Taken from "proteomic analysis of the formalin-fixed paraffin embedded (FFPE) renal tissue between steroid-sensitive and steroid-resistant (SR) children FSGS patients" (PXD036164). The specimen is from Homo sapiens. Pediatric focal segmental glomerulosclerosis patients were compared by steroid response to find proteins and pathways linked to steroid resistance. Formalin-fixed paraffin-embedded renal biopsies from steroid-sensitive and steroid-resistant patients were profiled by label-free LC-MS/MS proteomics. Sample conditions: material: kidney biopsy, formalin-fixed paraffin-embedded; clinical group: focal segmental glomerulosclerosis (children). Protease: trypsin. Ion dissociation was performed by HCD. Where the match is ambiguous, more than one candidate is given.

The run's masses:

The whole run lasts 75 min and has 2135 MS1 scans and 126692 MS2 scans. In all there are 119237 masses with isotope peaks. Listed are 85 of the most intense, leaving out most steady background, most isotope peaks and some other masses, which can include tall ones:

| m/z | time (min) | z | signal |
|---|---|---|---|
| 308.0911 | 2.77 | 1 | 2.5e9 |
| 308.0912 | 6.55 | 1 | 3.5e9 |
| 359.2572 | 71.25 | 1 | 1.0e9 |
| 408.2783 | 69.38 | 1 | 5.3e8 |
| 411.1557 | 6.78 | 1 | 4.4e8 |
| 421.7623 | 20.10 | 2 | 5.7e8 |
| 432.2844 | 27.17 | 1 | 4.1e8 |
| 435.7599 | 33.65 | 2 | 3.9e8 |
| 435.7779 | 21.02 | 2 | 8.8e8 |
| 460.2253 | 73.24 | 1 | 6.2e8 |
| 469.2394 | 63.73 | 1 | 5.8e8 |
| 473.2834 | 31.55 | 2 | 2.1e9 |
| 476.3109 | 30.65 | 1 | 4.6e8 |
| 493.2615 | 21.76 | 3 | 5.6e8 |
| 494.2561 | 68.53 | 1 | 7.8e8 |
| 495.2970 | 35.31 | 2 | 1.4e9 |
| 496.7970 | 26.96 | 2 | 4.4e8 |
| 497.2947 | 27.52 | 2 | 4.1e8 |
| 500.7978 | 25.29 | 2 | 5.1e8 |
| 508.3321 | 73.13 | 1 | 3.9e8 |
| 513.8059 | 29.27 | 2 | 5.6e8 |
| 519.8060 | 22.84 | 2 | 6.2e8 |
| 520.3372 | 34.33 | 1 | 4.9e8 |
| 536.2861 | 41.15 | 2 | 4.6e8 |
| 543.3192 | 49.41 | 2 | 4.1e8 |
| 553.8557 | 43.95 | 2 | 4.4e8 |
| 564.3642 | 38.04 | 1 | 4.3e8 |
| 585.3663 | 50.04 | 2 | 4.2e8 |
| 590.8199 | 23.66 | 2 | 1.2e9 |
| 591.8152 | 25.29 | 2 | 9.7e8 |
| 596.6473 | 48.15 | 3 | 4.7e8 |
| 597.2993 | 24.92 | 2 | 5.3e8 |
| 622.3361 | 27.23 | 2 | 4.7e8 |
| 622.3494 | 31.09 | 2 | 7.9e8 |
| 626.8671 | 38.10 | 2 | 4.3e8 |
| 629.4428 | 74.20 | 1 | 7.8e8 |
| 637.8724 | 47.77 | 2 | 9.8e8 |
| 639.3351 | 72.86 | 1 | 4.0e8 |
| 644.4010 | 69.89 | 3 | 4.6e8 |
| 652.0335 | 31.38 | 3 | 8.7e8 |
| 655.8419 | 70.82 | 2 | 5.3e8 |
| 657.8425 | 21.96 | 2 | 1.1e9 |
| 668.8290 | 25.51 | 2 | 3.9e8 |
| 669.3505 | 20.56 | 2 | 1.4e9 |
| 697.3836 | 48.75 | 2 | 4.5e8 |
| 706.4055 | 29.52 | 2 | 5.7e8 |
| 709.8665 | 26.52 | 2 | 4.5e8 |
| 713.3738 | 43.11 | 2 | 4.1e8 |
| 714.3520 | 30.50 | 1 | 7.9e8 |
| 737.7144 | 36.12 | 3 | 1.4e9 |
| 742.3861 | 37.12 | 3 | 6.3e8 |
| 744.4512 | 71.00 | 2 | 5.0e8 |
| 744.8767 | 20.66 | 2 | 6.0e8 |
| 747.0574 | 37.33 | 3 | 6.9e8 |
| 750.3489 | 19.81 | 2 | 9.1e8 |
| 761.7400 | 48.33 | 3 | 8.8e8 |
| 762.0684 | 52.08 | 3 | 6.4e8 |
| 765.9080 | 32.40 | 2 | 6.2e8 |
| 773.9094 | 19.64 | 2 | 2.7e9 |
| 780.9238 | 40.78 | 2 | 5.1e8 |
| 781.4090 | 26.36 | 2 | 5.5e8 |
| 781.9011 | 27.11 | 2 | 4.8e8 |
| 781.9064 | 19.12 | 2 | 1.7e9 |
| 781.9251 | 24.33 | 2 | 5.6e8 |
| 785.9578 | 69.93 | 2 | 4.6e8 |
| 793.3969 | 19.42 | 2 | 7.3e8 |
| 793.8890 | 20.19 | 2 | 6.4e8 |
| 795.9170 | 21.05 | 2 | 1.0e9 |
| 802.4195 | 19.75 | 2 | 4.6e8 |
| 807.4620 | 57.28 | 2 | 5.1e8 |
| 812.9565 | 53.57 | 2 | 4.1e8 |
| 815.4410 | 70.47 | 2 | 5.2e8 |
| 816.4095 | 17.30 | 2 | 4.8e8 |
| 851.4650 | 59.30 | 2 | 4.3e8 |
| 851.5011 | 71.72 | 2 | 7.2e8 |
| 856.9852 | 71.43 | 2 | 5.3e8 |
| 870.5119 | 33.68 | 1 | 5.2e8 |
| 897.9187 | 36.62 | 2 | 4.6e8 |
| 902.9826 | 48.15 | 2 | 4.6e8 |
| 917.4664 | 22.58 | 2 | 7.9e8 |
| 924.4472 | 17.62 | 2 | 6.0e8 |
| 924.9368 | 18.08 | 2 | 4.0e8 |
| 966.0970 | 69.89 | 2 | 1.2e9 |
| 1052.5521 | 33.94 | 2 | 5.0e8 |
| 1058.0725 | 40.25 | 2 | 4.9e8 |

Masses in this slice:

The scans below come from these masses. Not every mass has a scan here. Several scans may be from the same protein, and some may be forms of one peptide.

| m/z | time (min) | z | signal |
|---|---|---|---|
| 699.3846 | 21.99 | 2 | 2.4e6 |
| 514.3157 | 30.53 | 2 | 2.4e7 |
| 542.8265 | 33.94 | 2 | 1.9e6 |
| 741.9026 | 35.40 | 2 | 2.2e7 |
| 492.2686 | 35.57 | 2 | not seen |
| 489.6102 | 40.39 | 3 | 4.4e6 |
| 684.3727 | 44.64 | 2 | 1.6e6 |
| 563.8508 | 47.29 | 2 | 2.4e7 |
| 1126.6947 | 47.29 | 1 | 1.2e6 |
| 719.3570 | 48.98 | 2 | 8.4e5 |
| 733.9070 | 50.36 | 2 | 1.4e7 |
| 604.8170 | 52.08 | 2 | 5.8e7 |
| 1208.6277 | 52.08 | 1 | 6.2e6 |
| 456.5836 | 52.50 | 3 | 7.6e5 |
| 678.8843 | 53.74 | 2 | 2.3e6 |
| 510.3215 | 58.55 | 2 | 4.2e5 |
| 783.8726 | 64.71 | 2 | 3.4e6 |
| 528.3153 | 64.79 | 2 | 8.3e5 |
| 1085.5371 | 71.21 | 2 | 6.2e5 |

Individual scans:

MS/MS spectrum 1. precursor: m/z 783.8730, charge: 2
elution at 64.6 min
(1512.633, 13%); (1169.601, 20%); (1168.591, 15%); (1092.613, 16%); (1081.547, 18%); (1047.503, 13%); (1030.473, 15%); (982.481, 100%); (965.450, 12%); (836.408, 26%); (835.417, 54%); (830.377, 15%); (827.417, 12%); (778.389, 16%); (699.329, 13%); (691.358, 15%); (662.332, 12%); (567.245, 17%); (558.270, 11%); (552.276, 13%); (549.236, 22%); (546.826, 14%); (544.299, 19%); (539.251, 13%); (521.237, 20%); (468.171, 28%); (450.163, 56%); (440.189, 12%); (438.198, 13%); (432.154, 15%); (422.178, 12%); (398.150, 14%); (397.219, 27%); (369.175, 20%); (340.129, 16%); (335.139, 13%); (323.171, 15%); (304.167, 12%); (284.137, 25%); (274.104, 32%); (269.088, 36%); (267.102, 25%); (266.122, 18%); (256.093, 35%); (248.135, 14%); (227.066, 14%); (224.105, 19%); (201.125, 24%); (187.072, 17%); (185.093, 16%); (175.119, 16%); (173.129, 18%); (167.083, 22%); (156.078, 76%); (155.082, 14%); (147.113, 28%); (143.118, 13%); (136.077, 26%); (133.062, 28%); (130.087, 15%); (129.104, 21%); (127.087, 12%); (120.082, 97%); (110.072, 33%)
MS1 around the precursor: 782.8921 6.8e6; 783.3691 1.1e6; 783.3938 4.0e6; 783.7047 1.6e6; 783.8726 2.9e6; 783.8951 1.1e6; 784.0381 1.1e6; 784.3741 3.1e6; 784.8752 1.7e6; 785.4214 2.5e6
Sequences that fit:
* EDGPSVFGSFFLQH (confident)
Protein: Leucine-rich PPR motif-containing protein, mitochondrial (LRPPRC, P42704)
Fragment matches:
982.48: y8
120.08: imm(F)
156.08: y1
835.42: y7
110.07: imm(H)
274.10: a3
468.17: b5-H2O
397.22: y3
284.14: y2
167.08: PS-H2O internal
1169.60: y10 M+1
544.30: y4
1081.55: y9
567.25: b6-H2O
778.39: y6
185.09: PS internal
1168.59: y10
691.36: y5
155.08: GP internal
227.07: b2-H2O
127.09: GP-CO internal
304.17: VFG internal
965.45: y8-NH3

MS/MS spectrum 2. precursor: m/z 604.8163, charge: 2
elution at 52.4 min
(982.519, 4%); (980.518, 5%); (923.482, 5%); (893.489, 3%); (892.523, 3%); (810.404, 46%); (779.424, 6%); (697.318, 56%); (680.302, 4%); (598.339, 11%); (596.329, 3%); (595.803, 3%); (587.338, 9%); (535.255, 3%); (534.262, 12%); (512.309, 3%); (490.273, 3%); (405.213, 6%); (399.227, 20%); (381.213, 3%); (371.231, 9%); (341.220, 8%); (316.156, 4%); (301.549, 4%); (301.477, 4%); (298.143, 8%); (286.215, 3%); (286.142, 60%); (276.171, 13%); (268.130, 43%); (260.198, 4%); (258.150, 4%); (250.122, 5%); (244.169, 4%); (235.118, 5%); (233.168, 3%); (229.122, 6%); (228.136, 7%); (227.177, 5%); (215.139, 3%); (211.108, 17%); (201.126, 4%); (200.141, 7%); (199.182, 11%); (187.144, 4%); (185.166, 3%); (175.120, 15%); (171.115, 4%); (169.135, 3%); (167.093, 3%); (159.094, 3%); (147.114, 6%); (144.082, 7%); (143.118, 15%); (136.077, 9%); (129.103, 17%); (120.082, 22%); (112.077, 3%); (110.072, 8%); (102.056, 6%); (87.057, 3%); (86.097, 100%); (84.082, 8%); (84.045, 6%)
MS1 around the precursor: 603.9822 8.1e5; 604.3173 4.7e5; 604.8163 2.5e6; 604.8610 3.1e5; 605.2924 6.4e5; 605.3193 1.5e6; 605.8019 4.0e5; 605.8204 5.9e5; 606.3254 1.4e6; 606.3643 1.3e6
Sequences that fit:
* [Formyl]-ISGLIYEETR (fairly confident)
Protein: Histone H4 (H4C1, P62805)
Fragment matches:
86.10: imm(L/I)
286.14: b3
697.32: y5
810.40: y6
268.13: b3-H2O
399.23: b4
211.11: b2-H2O
143.12: GL-CO internal
175.12: y1
276.17: y2
534.26: y4
199.18: LI-CO internal
136.08: imm(Y)
371.23: a4
84.05: imm(E-H2O)
102.06: imm(E)
405.21: y3
229.12: b2
980.52: y8
923.48: y7
227.18: LI internal
171.12: GL internal
258.15: a3
680.30: y5-NH3
201.13: a2
381.21: b4-H2O
595.80: precursor-H2O^2
512.31: b5

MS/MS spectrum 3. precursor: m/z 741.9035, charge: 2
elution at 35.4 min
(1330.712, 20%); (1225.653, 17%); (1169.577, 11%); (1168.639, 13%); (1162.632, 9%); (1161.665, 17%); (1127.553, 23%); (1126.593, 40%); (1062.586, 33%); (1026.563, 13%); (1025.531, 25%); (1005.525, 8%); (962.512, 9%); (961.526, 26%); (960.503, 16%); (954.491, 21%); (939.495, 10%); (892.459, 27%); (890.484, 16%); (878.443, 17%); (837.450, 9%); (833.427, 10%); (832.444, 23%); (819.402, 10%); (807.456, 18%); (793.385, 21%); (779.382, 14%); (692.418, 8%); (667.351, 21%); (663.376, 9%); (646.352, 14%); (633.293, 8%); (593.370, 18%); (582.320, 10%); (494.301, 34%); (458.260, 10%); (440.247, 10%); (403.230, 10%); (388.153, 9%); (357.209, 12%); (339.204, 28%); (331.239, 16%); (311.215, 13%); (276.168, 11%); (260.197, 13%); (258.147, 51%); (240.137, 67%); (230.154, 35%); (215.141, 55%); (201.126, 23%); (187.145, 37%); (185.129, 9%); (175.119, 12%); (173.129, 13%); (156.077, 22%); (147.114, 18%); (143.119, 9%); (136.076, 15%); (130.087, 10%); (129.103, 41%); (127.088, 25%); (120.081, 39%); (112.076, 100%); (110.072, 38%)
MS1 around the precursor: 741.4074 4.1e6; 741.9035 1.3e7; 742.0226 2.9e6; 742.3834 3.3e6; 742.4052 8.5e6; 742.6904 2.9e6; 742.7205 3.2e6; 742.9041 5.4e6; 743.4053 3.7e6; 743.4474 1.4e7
Sequences that fit:
* K[Formyl]TVTAM[Oxidation]DVVYALK (fairly confident)
Protein: Histone H4 (H4C1, P62805)
Fragment matches:
240.14: b2-H2O
258.15: b2
129.10: a1
1126.59: y10
230.15: a2
494.30: y4
1062.59: y10-CH4SO
339.20: b3-H2O
1025.53: y9
954.49: y8
807.46: y7
147.11: y1
593.37: y5
1225.65: y11
331.24: y3
136.08: imm(Y)
260.20: y2
357.21: b3
440.25: b4-H2O
130.09: y1-NH3
458.26: b4

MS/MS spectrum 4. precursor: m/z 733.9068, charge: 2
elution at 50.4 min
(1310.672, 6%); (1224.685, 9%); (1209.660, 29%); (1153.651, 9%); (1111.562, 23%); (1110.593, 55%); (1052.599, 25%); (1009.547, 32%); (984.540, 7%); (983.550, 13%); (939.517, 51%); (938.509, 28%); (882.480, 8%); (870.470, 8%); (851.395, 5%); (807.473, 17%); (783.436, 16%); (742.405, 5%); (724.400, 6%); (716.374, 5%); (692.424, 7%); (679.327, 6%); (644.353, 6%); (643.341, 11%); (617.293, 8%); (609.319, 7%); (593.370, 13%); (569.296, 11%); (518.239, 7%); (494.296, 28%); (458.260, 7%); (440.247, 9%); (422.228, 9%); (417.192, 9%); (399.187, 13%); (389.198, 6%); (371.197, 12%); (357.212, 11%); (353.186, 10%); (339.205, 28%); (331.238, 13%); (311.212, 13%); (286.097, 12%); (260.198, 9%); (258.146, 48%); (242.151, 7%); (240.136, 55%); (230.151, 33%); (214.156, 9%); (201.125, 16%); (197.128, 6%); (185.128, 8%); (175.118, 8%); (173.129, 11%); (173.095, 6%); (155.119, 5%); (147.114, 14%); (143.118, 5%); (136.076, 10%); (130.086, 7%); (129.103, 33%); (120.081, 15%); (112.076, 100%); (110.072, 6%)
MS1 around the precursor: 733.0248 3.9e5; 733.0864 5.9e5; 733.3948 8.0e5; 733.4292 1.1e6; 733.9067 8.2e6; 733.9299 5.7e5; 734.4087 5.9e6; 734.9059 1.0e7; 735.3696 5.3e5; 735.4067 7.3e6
Against scan 3, the neutral mass is about 15.99 Da lighter. Recurring here: scan 3's b3, b4, y1, y2, y3, y4, y5 and y7. Shifted by that mass: scan 3's y8 to 938.51, y9 to 1009.55, y10 to 1110.59, y11 to 1209.66.
Sequences that fit:
* K[Formyl]TVTAMDVVYALK (fairly confident)
Protein: Histone H4 (H4C1, P62805)
Fragment matches:
1110.59: y10
240.14: b2-H2O
258.15: b2
129.10: a1
230.15: a2
1009.55: y9
1209.66: y11
494.30: y4
339.21: b3-H2O
938.51: y8
807.47: y7
201.13: TV internal
147.11: y1
331.24: y3
593.37: y5
173.13: TV-CO internal
357.21: b3
136.08: imm(Y)
440.25: b4-H2O
260.20: y2
185.13: AL internal
130.09: y1-NH3
458.26: b4
173.10: TA internal

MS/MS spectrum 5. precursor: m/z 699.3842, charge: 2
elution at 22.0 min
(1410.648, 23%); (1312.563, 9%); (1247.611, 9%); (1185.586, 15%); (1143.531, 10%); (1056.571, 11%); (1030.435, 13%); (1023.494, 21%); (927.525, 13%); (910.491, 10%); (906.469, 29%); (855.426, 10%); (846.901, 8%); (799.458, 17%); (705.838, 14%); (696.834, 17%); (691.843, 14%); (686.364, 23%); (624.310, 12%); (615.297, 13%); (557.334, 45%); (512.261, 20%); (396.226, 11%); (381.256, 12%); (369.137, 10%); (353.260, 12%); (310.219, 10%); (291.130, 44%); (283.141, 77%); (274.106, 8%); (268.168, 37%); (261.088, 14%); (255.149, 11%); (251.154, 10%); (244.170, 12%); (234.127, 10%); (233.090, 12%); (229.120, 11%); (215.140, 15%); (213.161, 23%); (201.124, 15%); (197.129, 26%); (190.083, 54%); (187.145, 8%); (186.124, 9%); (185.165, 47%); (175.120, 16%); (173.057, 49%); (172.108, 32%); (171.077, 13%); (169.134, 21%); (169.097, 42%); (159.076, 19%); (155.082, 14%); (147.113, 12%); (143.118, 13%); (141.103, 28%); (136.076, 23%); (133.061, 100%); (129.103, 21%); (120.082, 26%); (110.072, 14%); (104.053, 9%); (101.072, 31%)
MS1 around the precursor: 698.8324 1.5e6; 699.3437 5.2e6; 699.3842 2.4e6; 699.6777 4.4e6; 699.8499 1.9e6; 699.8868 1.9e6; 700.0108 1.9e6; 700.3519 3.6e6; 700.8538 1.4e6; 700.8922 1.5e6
Sequences that fit:
* VIEEQLEPAVE[Methyl]K (fairly confident)
Protein: Leucine-rich PPR motif-containing protein, mitochondrial (LRPPRC, P42704)
Fragment matches:
185.17: a2
557.33: y5
101.07: imm(Q)
686.36: y6
213.16: b2
129.10: y1-H2O
799.46: y7
1185.59: y10
927.53: y8
147.11: y1
1056.57: y9
910.49: y8-NH3

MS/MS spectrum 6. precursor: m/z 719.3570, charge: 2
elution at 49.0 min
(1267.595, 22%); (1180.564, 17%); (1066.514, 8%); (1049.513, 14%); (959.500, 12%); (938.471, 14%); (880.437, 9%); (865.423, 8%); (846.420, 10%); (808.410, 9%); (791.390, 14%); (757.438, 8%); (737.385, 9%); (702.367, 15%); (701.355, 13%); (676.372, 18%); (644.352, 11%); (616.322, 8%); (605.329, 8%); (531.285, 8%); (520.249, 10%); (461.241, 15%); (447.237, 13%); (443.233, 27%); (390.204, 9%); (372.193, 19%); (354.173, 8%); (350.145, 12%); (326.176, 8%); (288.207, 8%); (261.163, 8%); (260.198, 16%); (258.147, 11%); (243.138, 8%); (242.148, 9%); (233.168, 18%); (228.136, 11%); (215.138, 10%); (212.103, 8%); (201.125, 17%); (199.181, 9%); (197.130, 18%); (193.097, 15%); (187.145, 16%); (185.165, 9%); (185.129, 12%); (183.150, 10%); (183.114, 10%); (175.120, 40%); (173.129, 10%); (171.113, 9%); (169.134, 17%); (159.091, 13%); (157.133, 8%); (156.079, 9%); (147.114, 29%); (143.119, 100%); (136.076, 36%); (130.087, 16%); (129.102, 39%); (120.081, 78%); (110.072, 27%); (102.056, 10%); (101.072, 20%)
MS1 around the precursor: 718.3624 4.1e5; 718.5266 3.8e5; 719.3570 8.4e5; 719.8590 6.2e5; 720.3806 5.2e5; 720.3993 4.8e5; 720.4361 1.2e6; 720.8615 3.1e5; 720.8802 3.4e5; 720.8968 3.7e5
Sequences that fit:
* [Carbamidomethyl]-ISNQFDWALMR (fairly confident)
Protein: Leucine-rich PPR motif-containing protein, mitochondrial (LRPPRC, P42704)
Fragment matches:
143.12: a1
120.08: imm(F)
175.12: y1
1267.60: y10
101.07: imm(Q)
372.19: b3
676.37: y5
1180.56: y9
938.47: y7
1049.51: y8-NH3
791.39: y6
159.09: imm(W)
258.15: b2
171.11: b1
1066.51: y8
354.17: b3-H2O

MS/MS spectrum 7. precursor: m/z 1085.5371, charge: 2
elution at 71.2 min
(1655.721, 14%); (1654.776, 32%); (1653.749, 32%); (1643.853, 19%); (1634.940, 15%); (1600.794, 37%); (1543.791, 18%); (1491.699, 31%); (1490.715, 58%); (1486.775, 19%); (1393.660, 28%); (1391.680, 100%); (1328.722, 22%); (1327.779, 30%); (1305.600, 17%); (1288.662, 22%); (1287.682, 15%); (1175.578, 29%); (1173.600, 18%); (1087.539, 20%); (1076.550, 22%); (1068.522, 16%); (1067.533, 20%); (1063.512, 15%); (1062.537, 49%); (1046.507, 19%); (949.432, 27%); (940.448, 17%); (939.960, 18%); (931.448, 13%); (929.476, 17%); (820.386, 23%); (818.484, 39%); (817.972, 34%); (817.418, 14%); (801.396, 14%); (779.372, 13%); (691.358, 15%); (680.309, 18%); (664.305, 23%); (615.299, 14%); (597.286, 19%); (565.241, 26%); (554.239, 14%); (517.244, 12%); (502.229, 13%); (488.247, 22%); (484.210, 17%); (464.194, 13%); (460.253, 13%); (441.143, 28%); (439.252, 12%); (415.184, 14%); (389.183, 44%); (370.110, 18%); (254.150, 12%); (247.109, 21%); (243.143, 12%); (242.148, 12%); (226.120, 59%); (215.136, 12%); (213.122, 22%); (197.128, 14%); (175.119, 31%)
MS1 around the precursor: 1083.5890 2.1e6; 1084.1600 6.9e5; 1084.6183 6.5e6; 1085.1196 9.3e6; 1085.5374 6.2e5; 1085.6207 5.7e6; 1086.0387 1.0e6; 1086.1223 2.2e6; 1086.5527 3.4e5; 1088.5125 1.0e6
Sequences that fit:
* AGYPQYVSEILEK[Formyl]VTC[Carbamidomethyl]ER (fairly confident)
Protein: Leucine-rich PPR motif-containing protein, mitochondrial (LRPPRC, P42704)
Fragment matches:
1391.68: y11
1062.54: y8
389.18: b4
175.12: y1
949.43: y7
565.24: y4
820.39: y6
664.31: y5
488.25: PQYV internal
680.31: b6
939.96: y15^2
464.19: y3
779.37: b7
931.45: y7-H2O
517.24: b5

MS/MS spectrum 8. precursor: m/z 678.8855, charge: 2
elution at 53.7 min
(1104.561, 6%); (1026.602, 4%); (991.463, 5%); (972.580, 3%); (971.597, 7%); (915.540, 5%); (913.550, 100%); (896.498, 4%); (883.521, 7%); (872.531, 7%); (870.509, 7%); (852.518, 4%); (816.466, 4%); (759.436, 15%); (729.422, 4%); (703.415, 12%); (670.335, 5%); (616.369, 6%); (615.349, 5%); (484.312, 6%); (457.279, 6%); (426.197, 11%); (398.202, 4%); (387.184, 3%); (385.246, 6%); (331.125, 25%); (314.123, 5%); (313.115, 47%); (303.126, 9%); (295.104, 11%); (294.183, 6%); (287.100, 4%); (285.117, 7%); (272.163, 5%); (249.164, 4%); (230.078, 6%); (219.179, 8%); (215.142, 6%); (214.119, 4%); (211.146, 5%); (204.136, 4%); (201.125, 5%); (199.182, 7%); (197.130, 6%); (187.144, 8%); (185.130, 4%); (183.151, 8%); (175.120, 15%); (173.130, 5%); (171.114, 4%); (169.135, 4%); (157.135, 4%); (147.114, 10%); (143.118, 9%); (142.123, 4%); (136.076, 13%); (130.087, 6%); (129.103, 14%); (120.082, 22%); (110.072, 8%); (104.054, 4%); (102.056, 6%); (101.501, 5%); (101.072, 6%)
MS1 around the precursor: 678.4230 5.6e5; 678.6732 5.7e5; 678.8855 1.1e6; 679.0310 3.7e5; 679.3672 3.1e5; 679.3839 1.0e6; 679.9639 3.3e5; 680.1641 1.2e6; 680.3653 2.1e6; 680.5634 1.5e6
Sequences that fit:
* [Formyl]-SNTLPISLQSIR (fairly confident)
Protein: Leucine-rich PPR motif-containing protein, mitochondrial (LRPPRC, P42704)
Fragment matches:
913.55: y8
313.12: b3-H2O
331.13: b3
175.12: y1
703.42: y6
426.20: b4-H2O
187.14: TL-CO internal
183.15: LP-CO internal
215.14: TL internal
101.07: imm(Q)
230.08: b2
457.28: y8^2
197.13: TL-H2O internal
211.15: LP internal
173.13: IS-CO internal
201.13: IS internal

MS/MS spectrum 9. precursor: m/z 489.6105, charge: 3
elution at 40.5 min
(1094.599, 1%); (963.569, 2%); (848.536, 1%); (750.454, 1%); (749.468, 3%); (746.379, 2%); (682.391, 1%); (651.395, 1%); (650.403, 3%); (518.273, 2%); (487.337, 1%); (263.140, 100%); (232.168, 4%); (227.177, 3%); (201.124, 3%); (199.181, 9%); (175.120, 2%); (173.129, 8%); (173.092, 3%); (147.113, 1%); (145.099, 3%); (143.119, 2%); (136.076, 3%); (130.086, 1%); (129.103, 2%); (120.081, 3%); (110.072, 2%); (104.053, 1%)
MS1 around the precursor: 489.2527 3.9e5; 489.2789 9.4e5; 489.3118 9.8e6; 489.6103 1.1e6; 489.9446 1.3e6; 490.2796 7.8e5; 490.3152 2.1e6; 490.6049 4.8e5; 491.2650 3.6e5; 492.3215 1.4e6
Sequences that fit:
* TVTAMDVVYALKR (confident)
Protein: Histone H4 (H4C1, P62805)
Fragment matches:
173.13: a2
650.40: y5
749.47: y6
136.08: imm(Y)
201.12: b2
963.57: y8
175.12: y1
848.54: y7
1094.60: y9
104.05: imm(M)
487.34: y4

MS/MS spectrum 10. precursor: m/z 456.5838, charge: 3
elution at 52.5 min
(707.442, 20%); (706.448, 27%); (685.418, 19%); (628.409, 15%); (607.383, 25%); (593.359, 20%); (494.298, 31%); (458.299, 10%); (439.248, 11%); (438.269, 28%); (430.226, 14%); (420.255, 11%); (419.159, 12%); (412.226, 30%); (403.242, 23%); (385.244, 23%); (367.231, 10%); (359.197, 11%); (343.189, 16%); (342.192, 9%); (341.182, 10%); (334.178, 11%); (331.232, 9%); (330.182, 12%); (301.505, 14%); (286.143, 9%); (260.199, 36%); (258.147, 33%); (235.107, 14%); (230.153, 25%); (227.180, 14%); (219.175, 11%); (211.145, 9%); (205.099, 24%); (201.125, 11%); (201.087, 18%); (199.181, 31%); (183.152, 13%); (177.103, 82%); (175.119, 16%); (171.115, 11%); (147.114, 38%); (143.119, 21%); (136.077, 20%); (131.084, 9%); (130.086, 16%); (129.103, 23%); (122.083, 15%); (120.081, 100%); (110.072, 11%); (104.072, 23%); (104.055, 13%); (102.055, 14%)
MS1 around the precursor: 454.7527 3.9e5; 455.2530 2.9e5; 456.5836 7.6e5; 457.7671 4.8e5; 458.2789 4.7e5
Against scan 4, the neutral mass is about 99.07 Da lighter. The peaks in common include scan 4's y1, y2, y3, y4 and y5. Moved by the same mass: scan 4's b3 to 258.15 (b2 here), b4 to 359.20 (b3 here).
Sequences that fit:
* [Carbamidomethyl]-TVTAMDVVYALK (leaning)
Protein: Histone H4 (H4C1, P62805), if the peptide is right
Fragment matches:
147.11: y1
260.20: y2
258.15: b2
494.30: y4
412.23: b4-H2O
230.15: a2
129.10: y1-H2O
593.36: y5
136.08: imm(Y)
130.09: y1-NH3
430.23: b4
104.06: imm(M)
419.16: TAMD internal
334.18: VYA internal
359.20: b3
341.18: b3-H2O
331.23: y3

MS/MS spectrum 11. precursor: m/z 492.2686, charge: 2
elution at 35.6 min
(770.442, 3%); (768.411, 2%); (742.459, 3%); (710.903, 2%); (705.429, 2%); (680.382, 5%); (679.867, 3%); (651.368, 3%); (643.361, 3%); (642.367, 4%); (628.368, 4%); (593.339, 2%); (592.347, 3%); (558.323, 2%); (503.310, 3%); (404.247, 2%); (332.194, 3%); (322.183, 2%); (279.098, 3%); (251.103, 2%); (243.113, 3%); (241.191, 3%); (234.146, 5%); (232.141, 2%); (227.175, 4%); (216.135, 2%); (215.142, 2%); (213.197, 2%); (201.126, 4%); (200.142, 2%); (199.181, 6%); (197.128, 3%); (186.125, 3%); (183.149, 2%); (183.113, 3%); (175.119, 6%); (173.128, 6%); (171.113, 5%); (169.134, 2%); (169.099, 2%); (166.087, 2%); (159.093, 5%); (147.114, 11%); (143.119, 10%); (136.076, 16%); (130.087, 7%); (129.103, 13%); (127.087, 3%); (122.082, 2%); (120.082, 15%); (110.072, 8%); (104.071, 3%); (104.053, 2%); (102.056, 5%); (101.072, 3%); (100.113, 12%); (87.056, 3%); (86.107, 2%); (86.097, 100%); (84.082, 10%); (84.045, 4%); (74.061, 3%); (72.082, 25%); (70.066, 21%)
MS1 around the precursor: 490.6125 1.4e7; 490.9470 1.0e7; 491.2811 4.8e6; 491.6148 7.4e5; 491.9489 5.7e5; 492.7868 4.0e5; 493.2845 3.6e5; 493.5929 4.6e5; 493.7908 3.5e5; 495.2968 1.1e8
Sequences that fit:
* YDIFLNAK (tentative)
Protein: Leucine-rich PPR motif-containing protein, mitochondrial (LRPPRC, P42704), if the peptide is right
Fragment matches:
86.10: imm(L/I)
136.08: imm(Y)
120.08: imm(F)
129.10: y1-H2O
147.11: y1
84.08: imm(K-NH3)
130.09: y1-NH3
201.13: y2-NH3
87.06: imm(N)
279.10: b2
332.19: y3
592.35: y5
251.10: a2
705.43: y6

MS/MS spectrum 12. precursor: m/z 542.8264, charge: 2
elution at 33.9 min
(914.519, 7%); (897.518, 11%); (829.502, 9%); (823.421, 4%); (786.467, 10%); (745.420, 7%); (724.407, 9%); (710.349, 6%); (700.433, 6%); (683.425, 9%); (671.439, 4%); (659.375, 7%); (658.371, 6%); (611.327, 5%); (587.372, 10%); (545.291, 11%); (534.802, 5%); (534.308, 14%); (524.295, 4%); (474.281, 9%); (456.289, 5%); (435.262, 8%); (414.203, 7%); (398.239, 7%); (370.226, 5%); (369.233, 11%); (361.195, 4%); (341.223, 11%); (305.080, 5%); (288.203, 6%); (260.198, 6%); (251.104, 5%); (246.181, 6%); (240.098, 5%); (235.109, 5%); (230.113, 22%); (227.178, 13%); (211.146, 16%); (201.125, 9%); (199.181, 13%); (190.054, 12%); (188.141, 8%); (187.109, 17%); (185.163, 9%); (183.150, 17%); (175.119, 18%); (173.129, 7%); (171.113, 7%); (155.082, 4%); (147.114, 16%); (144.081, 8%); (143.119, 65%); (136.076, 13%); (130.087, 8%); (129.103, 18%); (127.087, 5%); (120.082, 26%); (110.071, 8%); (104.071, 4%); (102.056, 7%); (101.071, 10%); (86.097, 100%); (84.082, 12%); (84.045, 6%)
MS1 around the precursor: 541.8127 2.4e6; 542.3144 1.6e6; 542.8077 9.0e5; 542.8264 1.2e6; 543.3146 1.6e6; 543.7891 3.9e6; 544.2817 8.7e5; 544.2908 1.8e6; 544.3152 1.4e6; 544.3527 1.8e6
Sequences that fit:
* [Carbamidomethyl]-LQDAINILK (leaning)
Protein: Leucine-rich PPR motif-containing protein, mitochondrial (LRPPRC, P42704), if the peptide is right
Fragment matches:
86.10: imm(L/I)
143.12: a1
129.10: y1-H2O
147.11: y1
534.31: precursor-NH3^2
84.08: imm(K-NH3)
897.52: y8-NH3
101.07: imm(Q)
786.47: y7
130.09: y1-NH3
414.20: b3
171.11: b1
914.52: y8
260.20: y2
84.05: imm(Q-NH3)
671.44: y6

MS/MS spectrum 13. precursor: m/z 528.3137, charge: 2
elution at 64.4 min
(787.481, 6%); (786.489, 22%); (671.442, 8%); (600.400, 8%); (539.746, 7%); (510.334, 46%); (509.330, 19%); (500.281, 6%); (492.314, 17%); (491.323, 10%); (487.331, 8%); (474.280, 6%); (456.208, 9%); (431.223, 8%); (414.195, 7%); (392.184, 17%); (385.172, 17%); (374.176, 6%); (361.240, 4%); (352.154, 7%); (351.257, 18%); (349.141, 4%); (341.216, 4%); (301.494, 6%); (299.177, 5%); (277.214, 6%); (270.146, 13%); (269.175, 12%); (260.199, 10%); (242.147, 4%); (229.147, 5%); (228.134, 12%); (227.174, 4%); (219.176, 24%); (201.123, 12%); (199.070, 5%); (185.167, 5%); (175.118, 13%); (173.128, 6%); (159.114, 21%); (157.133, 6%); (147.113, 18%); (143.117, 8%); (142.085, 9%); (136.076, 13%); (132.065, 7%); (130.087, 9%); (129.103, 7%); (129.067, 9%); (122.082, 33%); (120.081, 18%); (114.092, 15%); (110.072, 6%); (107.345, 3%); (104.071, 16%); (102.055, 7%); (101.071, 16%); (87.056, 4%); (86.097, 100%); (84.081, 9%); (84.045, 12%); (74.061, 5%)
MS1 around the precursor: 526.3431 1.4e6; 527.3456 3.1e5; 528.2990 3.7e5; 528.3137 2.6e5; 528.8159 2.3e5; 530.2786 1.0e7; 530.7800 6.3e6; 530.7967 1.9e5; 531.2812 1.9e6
Sequences that fit:
* [Formyl]-LQDAINILK (fairly confident)
Protein: Leucine-rich PPR motif-containing protein, mitochondrial (LRPPRC, P42704)
Fragment matches:
86.10: imm(L/I)
147.11: y1
385.17: b3
101.07: imm(Q)
114.09: a1
270.15: b2
84.05: imm(Q-NH3)
260.20: y2
84.08: imm(K-NH3)
142.09: b1
130.09: y1-NH3
456.21: b4
671.44: y6
600.40: y5
487.33: y4
129.10: y1-H2O
242.15: a2
341.22: INI internal
87.06: imm(N)

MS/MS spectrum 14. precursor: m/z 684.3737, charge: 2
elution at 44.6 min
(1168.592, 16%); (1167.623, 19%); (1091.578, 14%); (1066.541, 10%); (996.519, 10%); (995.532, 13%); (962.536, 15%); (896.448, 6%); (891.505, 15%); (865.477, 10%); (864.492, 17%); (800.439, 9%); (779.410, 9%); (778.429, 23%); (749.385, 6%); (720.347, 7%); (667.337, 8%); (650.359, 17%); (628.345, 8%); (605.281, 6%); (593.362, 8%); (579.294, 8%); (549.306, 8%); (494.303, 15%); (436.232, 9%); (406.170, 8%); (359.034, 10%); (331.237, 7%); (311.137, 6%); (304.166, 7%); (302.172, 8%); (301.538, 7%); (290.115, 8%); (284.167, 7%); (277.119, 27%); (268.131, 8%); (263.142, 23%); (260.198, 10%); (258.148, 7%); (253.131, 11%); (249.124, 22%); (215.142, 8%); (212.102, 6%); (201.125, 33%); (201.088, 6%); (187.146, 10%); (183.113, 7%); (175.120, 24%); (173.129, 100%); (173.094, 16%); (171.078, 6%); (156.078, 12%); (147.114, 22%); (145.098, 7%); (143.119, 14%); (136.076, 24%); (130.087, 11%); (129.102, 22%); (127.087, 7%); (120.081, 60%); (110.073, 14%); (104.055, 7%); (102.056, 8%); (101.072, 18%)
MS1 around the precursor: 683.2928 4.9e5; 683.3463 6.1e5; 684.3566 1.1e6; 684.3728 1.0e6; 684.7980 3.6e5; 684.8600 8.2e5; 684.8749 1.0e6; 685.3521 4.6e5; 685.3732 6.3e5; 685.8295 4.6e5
Compared with scan 9, the neutral mass is about 99.08 Da lighter. Recurring here: that scan's b2. Shifted by that mass: scan 9's y8 to 864.49 (y7 here), y9 to 995.53 (y8 here).
Sequences that fit:
* TVTAMD[Carbamidomethyl]VVYALK (leaning)
Protein: Histone H4 (H4C1, P62805), if the peptide is right
Fragment matches:
173.13: a2
201.13: b2
136.08: imm(Y)
129.10: y1-H2O
147.11: y1
1167.62: y10
864.49: y7
494.30: y4
995.53: y8
130.09: y1-NH3
260.20: y2
593.36: y5
302.17: b3
284.17: b3-H2O
183.11: b2-H2O
104.06: imm(M)
331.24: y3

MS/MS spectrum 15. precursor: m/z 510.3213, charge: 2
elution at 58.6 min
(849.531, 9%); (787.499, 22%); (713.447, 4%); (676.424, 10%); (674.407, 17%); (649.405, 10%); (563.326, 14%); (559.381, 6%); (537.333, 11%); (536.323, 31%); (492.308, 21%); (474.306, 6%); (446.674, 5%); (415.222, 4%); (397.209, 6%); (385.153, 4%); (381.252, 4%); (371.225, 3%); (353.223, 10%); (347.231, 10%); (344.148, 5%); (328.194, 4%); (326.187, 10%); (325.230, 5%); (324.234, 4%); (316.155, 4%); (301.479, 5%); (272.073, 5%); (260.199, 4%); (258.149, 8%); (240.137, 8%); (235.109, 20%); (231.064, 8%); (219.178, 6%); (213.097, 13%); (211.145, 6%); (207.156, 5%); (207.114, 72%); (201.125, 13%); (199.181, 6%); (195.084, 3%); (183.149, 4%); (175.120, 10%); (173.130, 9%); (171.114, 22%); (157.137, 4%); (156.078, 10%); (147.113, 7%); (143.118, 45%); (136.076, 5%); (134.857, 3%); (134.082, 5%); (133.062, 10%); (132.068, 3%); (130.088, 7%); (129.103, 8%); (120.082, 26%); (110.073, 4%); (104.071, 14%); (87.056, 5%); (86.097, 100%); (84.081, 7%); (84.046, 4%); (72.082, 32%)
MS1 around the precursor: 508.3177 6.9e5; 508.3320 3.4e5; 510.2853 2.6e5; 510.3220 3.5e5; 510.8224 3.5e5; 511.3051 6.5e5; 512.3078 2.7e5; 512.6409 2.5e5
Sequences that fit:
* AVSILPLLGH (confident)
Protein: WW domain-binding protein 11 (WBP11, Q9Y2W2)
Fragment matches:
86.10: imm(L/I)
143.12: a2
72.08: imm(V)
536.32: y5
171.11: b2
213.10: y2
201.13: SI internal
649.41: y6
326.19: y3
156.08: y1
353.22: b4-H2O
173.13: SI-CO internal
849.53: y8
258.15: b3
240.14: b3-H2O
211.15: LP internal
381.25: PLLG internal
110.07: imm(H)
183.15: LP-CO internal
371.23: b4

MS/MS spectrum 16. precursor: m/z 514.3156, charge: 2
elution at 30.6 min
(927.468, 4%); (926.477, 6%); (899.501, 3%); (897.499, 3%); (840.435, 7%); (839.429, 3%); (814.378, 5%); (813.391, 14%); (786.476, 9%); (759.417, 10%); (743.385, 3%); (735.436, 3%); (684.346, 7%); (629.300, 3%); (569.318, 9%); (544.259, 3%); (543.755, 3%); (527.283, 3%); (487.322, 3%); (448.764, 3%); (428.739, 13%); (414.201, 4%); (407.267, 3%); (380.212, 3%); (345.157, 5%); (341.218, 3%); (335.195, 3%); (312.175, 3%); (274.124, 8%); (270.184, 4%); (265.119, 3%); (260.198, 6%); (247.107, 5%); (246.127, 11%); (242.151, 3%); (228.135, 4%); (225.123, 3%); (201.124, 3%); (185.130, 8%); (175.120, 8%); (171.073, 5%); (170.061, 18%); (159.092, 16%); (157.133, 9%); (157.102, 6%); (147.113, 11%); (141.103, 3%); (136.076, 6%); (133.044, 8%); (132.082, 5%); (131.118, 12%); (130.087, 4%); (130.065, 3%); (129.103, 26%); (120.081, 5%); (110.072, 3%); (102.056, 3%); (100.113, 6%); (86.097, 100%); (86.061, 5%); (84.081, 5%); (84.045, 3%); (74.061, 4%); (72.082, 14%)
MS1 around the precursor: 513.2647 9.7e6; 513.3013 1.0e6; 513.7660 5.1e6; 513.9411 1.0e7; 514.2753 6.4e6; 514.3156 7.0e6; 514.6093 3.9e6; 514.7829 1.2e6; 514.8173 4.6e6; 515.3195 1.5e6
Compared with scan 13, this peptide measures about 28.00 Da lighter. Recurring here: that scan's y1, y2 and y4. Shifted by that mass: scan 13's b2 to 242.15.
Sequences that fit:
* LQDAINILK (fairly confident)
Protein: Leucine-rich PPR motif-containing protein, mitochondrial (LRPPRC, P42704)
Fragment matches:
86.10: imm(L/I)
129.10: y1-H2O
147.11: y1
786.48: y7
260.20: y2
84.08: imm(K-NH3)
414.20: DAIN internal
130.09: y1-NH3
242.15: b2
448.76: y8-H2O^2
487.32: y4
84.05: imm(Q-NH3)
225.12: b2-NH3
Likely interfering peptide: GVIALC[Carbamidomethyl]IEDGSIHR, 3+, precursor 513.94. Ions: y1 175.12, b3 270.18, b4 341.22, y5 569.32, y6 684.35, y7 813.39, y8 926.48

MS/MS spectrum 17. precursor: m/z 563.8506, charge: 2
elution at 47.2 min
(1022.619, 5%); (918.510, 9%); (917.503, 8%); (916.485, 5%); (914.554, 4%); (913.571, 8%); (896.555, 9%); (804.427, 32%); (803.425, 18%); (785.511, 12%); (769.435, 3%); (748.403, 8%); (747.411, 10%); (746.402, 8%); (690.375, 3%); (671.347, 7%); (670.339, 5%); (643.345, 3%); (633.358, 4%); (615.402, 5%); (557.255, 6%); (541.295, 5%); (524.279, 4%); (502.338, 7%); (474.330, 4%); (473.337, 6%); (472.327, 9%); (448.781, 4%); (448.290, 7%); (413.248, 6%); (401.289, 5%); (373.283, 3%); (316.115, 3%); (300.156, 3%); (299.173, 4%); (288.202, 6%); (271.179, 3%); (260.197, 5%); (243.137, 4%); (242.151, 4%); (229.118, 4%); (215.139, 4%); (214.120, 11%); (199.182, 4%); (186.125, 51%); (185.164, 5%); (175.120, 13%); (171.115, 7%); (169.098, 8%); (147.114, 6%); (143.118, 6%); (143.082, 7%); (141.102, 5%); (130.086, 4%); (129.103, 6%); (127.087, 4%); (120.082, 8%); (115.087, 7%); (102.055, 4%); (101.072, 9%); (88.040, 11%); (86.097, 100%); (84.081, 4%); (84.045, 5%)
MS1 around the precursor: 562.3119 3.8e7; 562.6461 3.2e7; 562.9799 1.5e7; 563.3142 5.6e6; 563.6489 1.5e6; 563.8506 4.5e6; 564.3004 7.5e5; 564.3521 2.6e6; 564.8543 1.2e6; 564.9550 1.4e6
Sequences that fit:
* NVQGIIEILK (confident)
Protein: Leucine-rich PPR motif-containing protein, mitochondrial (LRPPRC, P42704)
Fragment matches:
86.10: imm(L/I)
186.13: a2
785.51: y7
214.12: b2
896.56: y8-NH3
101.07: imm(Q)
913.57: y8
171.12: GI internal
448.29: y8-H2O^2
129.10: y1-H2O
147.11: y1
143.12: GI-CO internal
260.20: y2
84.05: imm(E-H2O)
615.40: y5
243.14: IE internal
84.08: imm(K-NH3)
102.06: imm(E)
299.17: QGI internal
130.09: y1-NH3
215.14: IE-CO internal
448.78: y8-NH3^2
373.28: y3

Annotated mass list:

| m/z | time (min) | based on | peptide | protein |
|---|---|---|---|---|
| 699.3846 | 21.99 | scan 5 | VIEEQLEPAVE[Methyl]K | LRPPRC |
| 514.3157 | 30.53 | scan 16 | LQDAINILK | LRPPRC |
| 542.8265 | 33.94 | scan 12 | [Carbamidomethyl]-LQDAINILK (uncertain) | LRPPRC, if the peptide is right |
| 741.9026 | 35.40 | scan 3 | K[Formyl]TVTAM[Oxidation]DVVYALK | H4C1 |
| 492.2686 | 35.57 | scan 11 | YDIFLNAK (only a guess) | LRPPRC, if the peptide is right |
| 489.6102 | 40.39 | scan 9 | TVTAMDVVYALKR | H4C1 |
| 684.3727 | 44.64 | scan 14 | TVTAMD[Carbamidomethyl]VVYALK (uncertain) | H4C1, if the peptide is right |
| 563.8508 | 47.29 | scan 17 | NVQGIIEILK | LRPPRC |
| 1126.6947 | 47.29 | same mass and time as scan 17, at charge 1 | NVQGIIEILK | LRPPRC |
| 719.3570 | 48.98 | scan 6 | [Carbamidomethyl]-ISNQFDWALMR | LRPPRC |
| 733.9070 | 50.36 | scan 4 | K[Formyl]TVTAMDVVYALK | H4C1 |
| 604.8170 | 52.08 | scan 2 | [Formyl]-ISGLIYEETR | H4C1 |
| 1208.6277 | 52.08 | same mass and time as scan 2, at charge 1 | [Formyl]-ISGLIYEETR | H4C1 |
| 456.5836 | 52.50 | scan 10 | [Carbamidomethyl]-TVTAMDVVYALK (uncertain) | H4C1, if the peptide is right |
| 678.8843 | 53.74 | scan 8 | [Formyl]-SNTLPISLQSIR | LRPPRC |
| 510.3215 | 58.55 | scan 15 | AVSILPLLGH | WBP11 |
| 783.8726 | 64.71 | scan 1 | EDGPSVFGSFFLQH | LRPPRC |
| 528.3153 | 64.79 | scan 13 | [Formyl]-LQDAINILK | LRPPRC |
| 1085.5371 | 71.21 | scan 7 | AGYPQYVSEILEK[Formyl]VTC[Carbamidomethyl]ER | LRPPRC |

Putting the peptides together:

- Scans 1, 5, 6, 7, 8, 13, 16 and 17: 7 peptides of Leucine-rich PPR motif-containing protein, mitochondrial (LRPPRC, P42704). These scans cover residues 79-89, 315-332, 366-379, 454-463, 530-541, 764-772 and 1225-1236 of its 1394 residues. Scans 11 and 12 may belong here too.
- Scans 2, 3, 4 and 9: 3 peptides of Histone H4 (H4C1, P62805). These scans cover residues 47-56 and 80-93 of its 103 residues. Scans 10 and 14 may belong here too.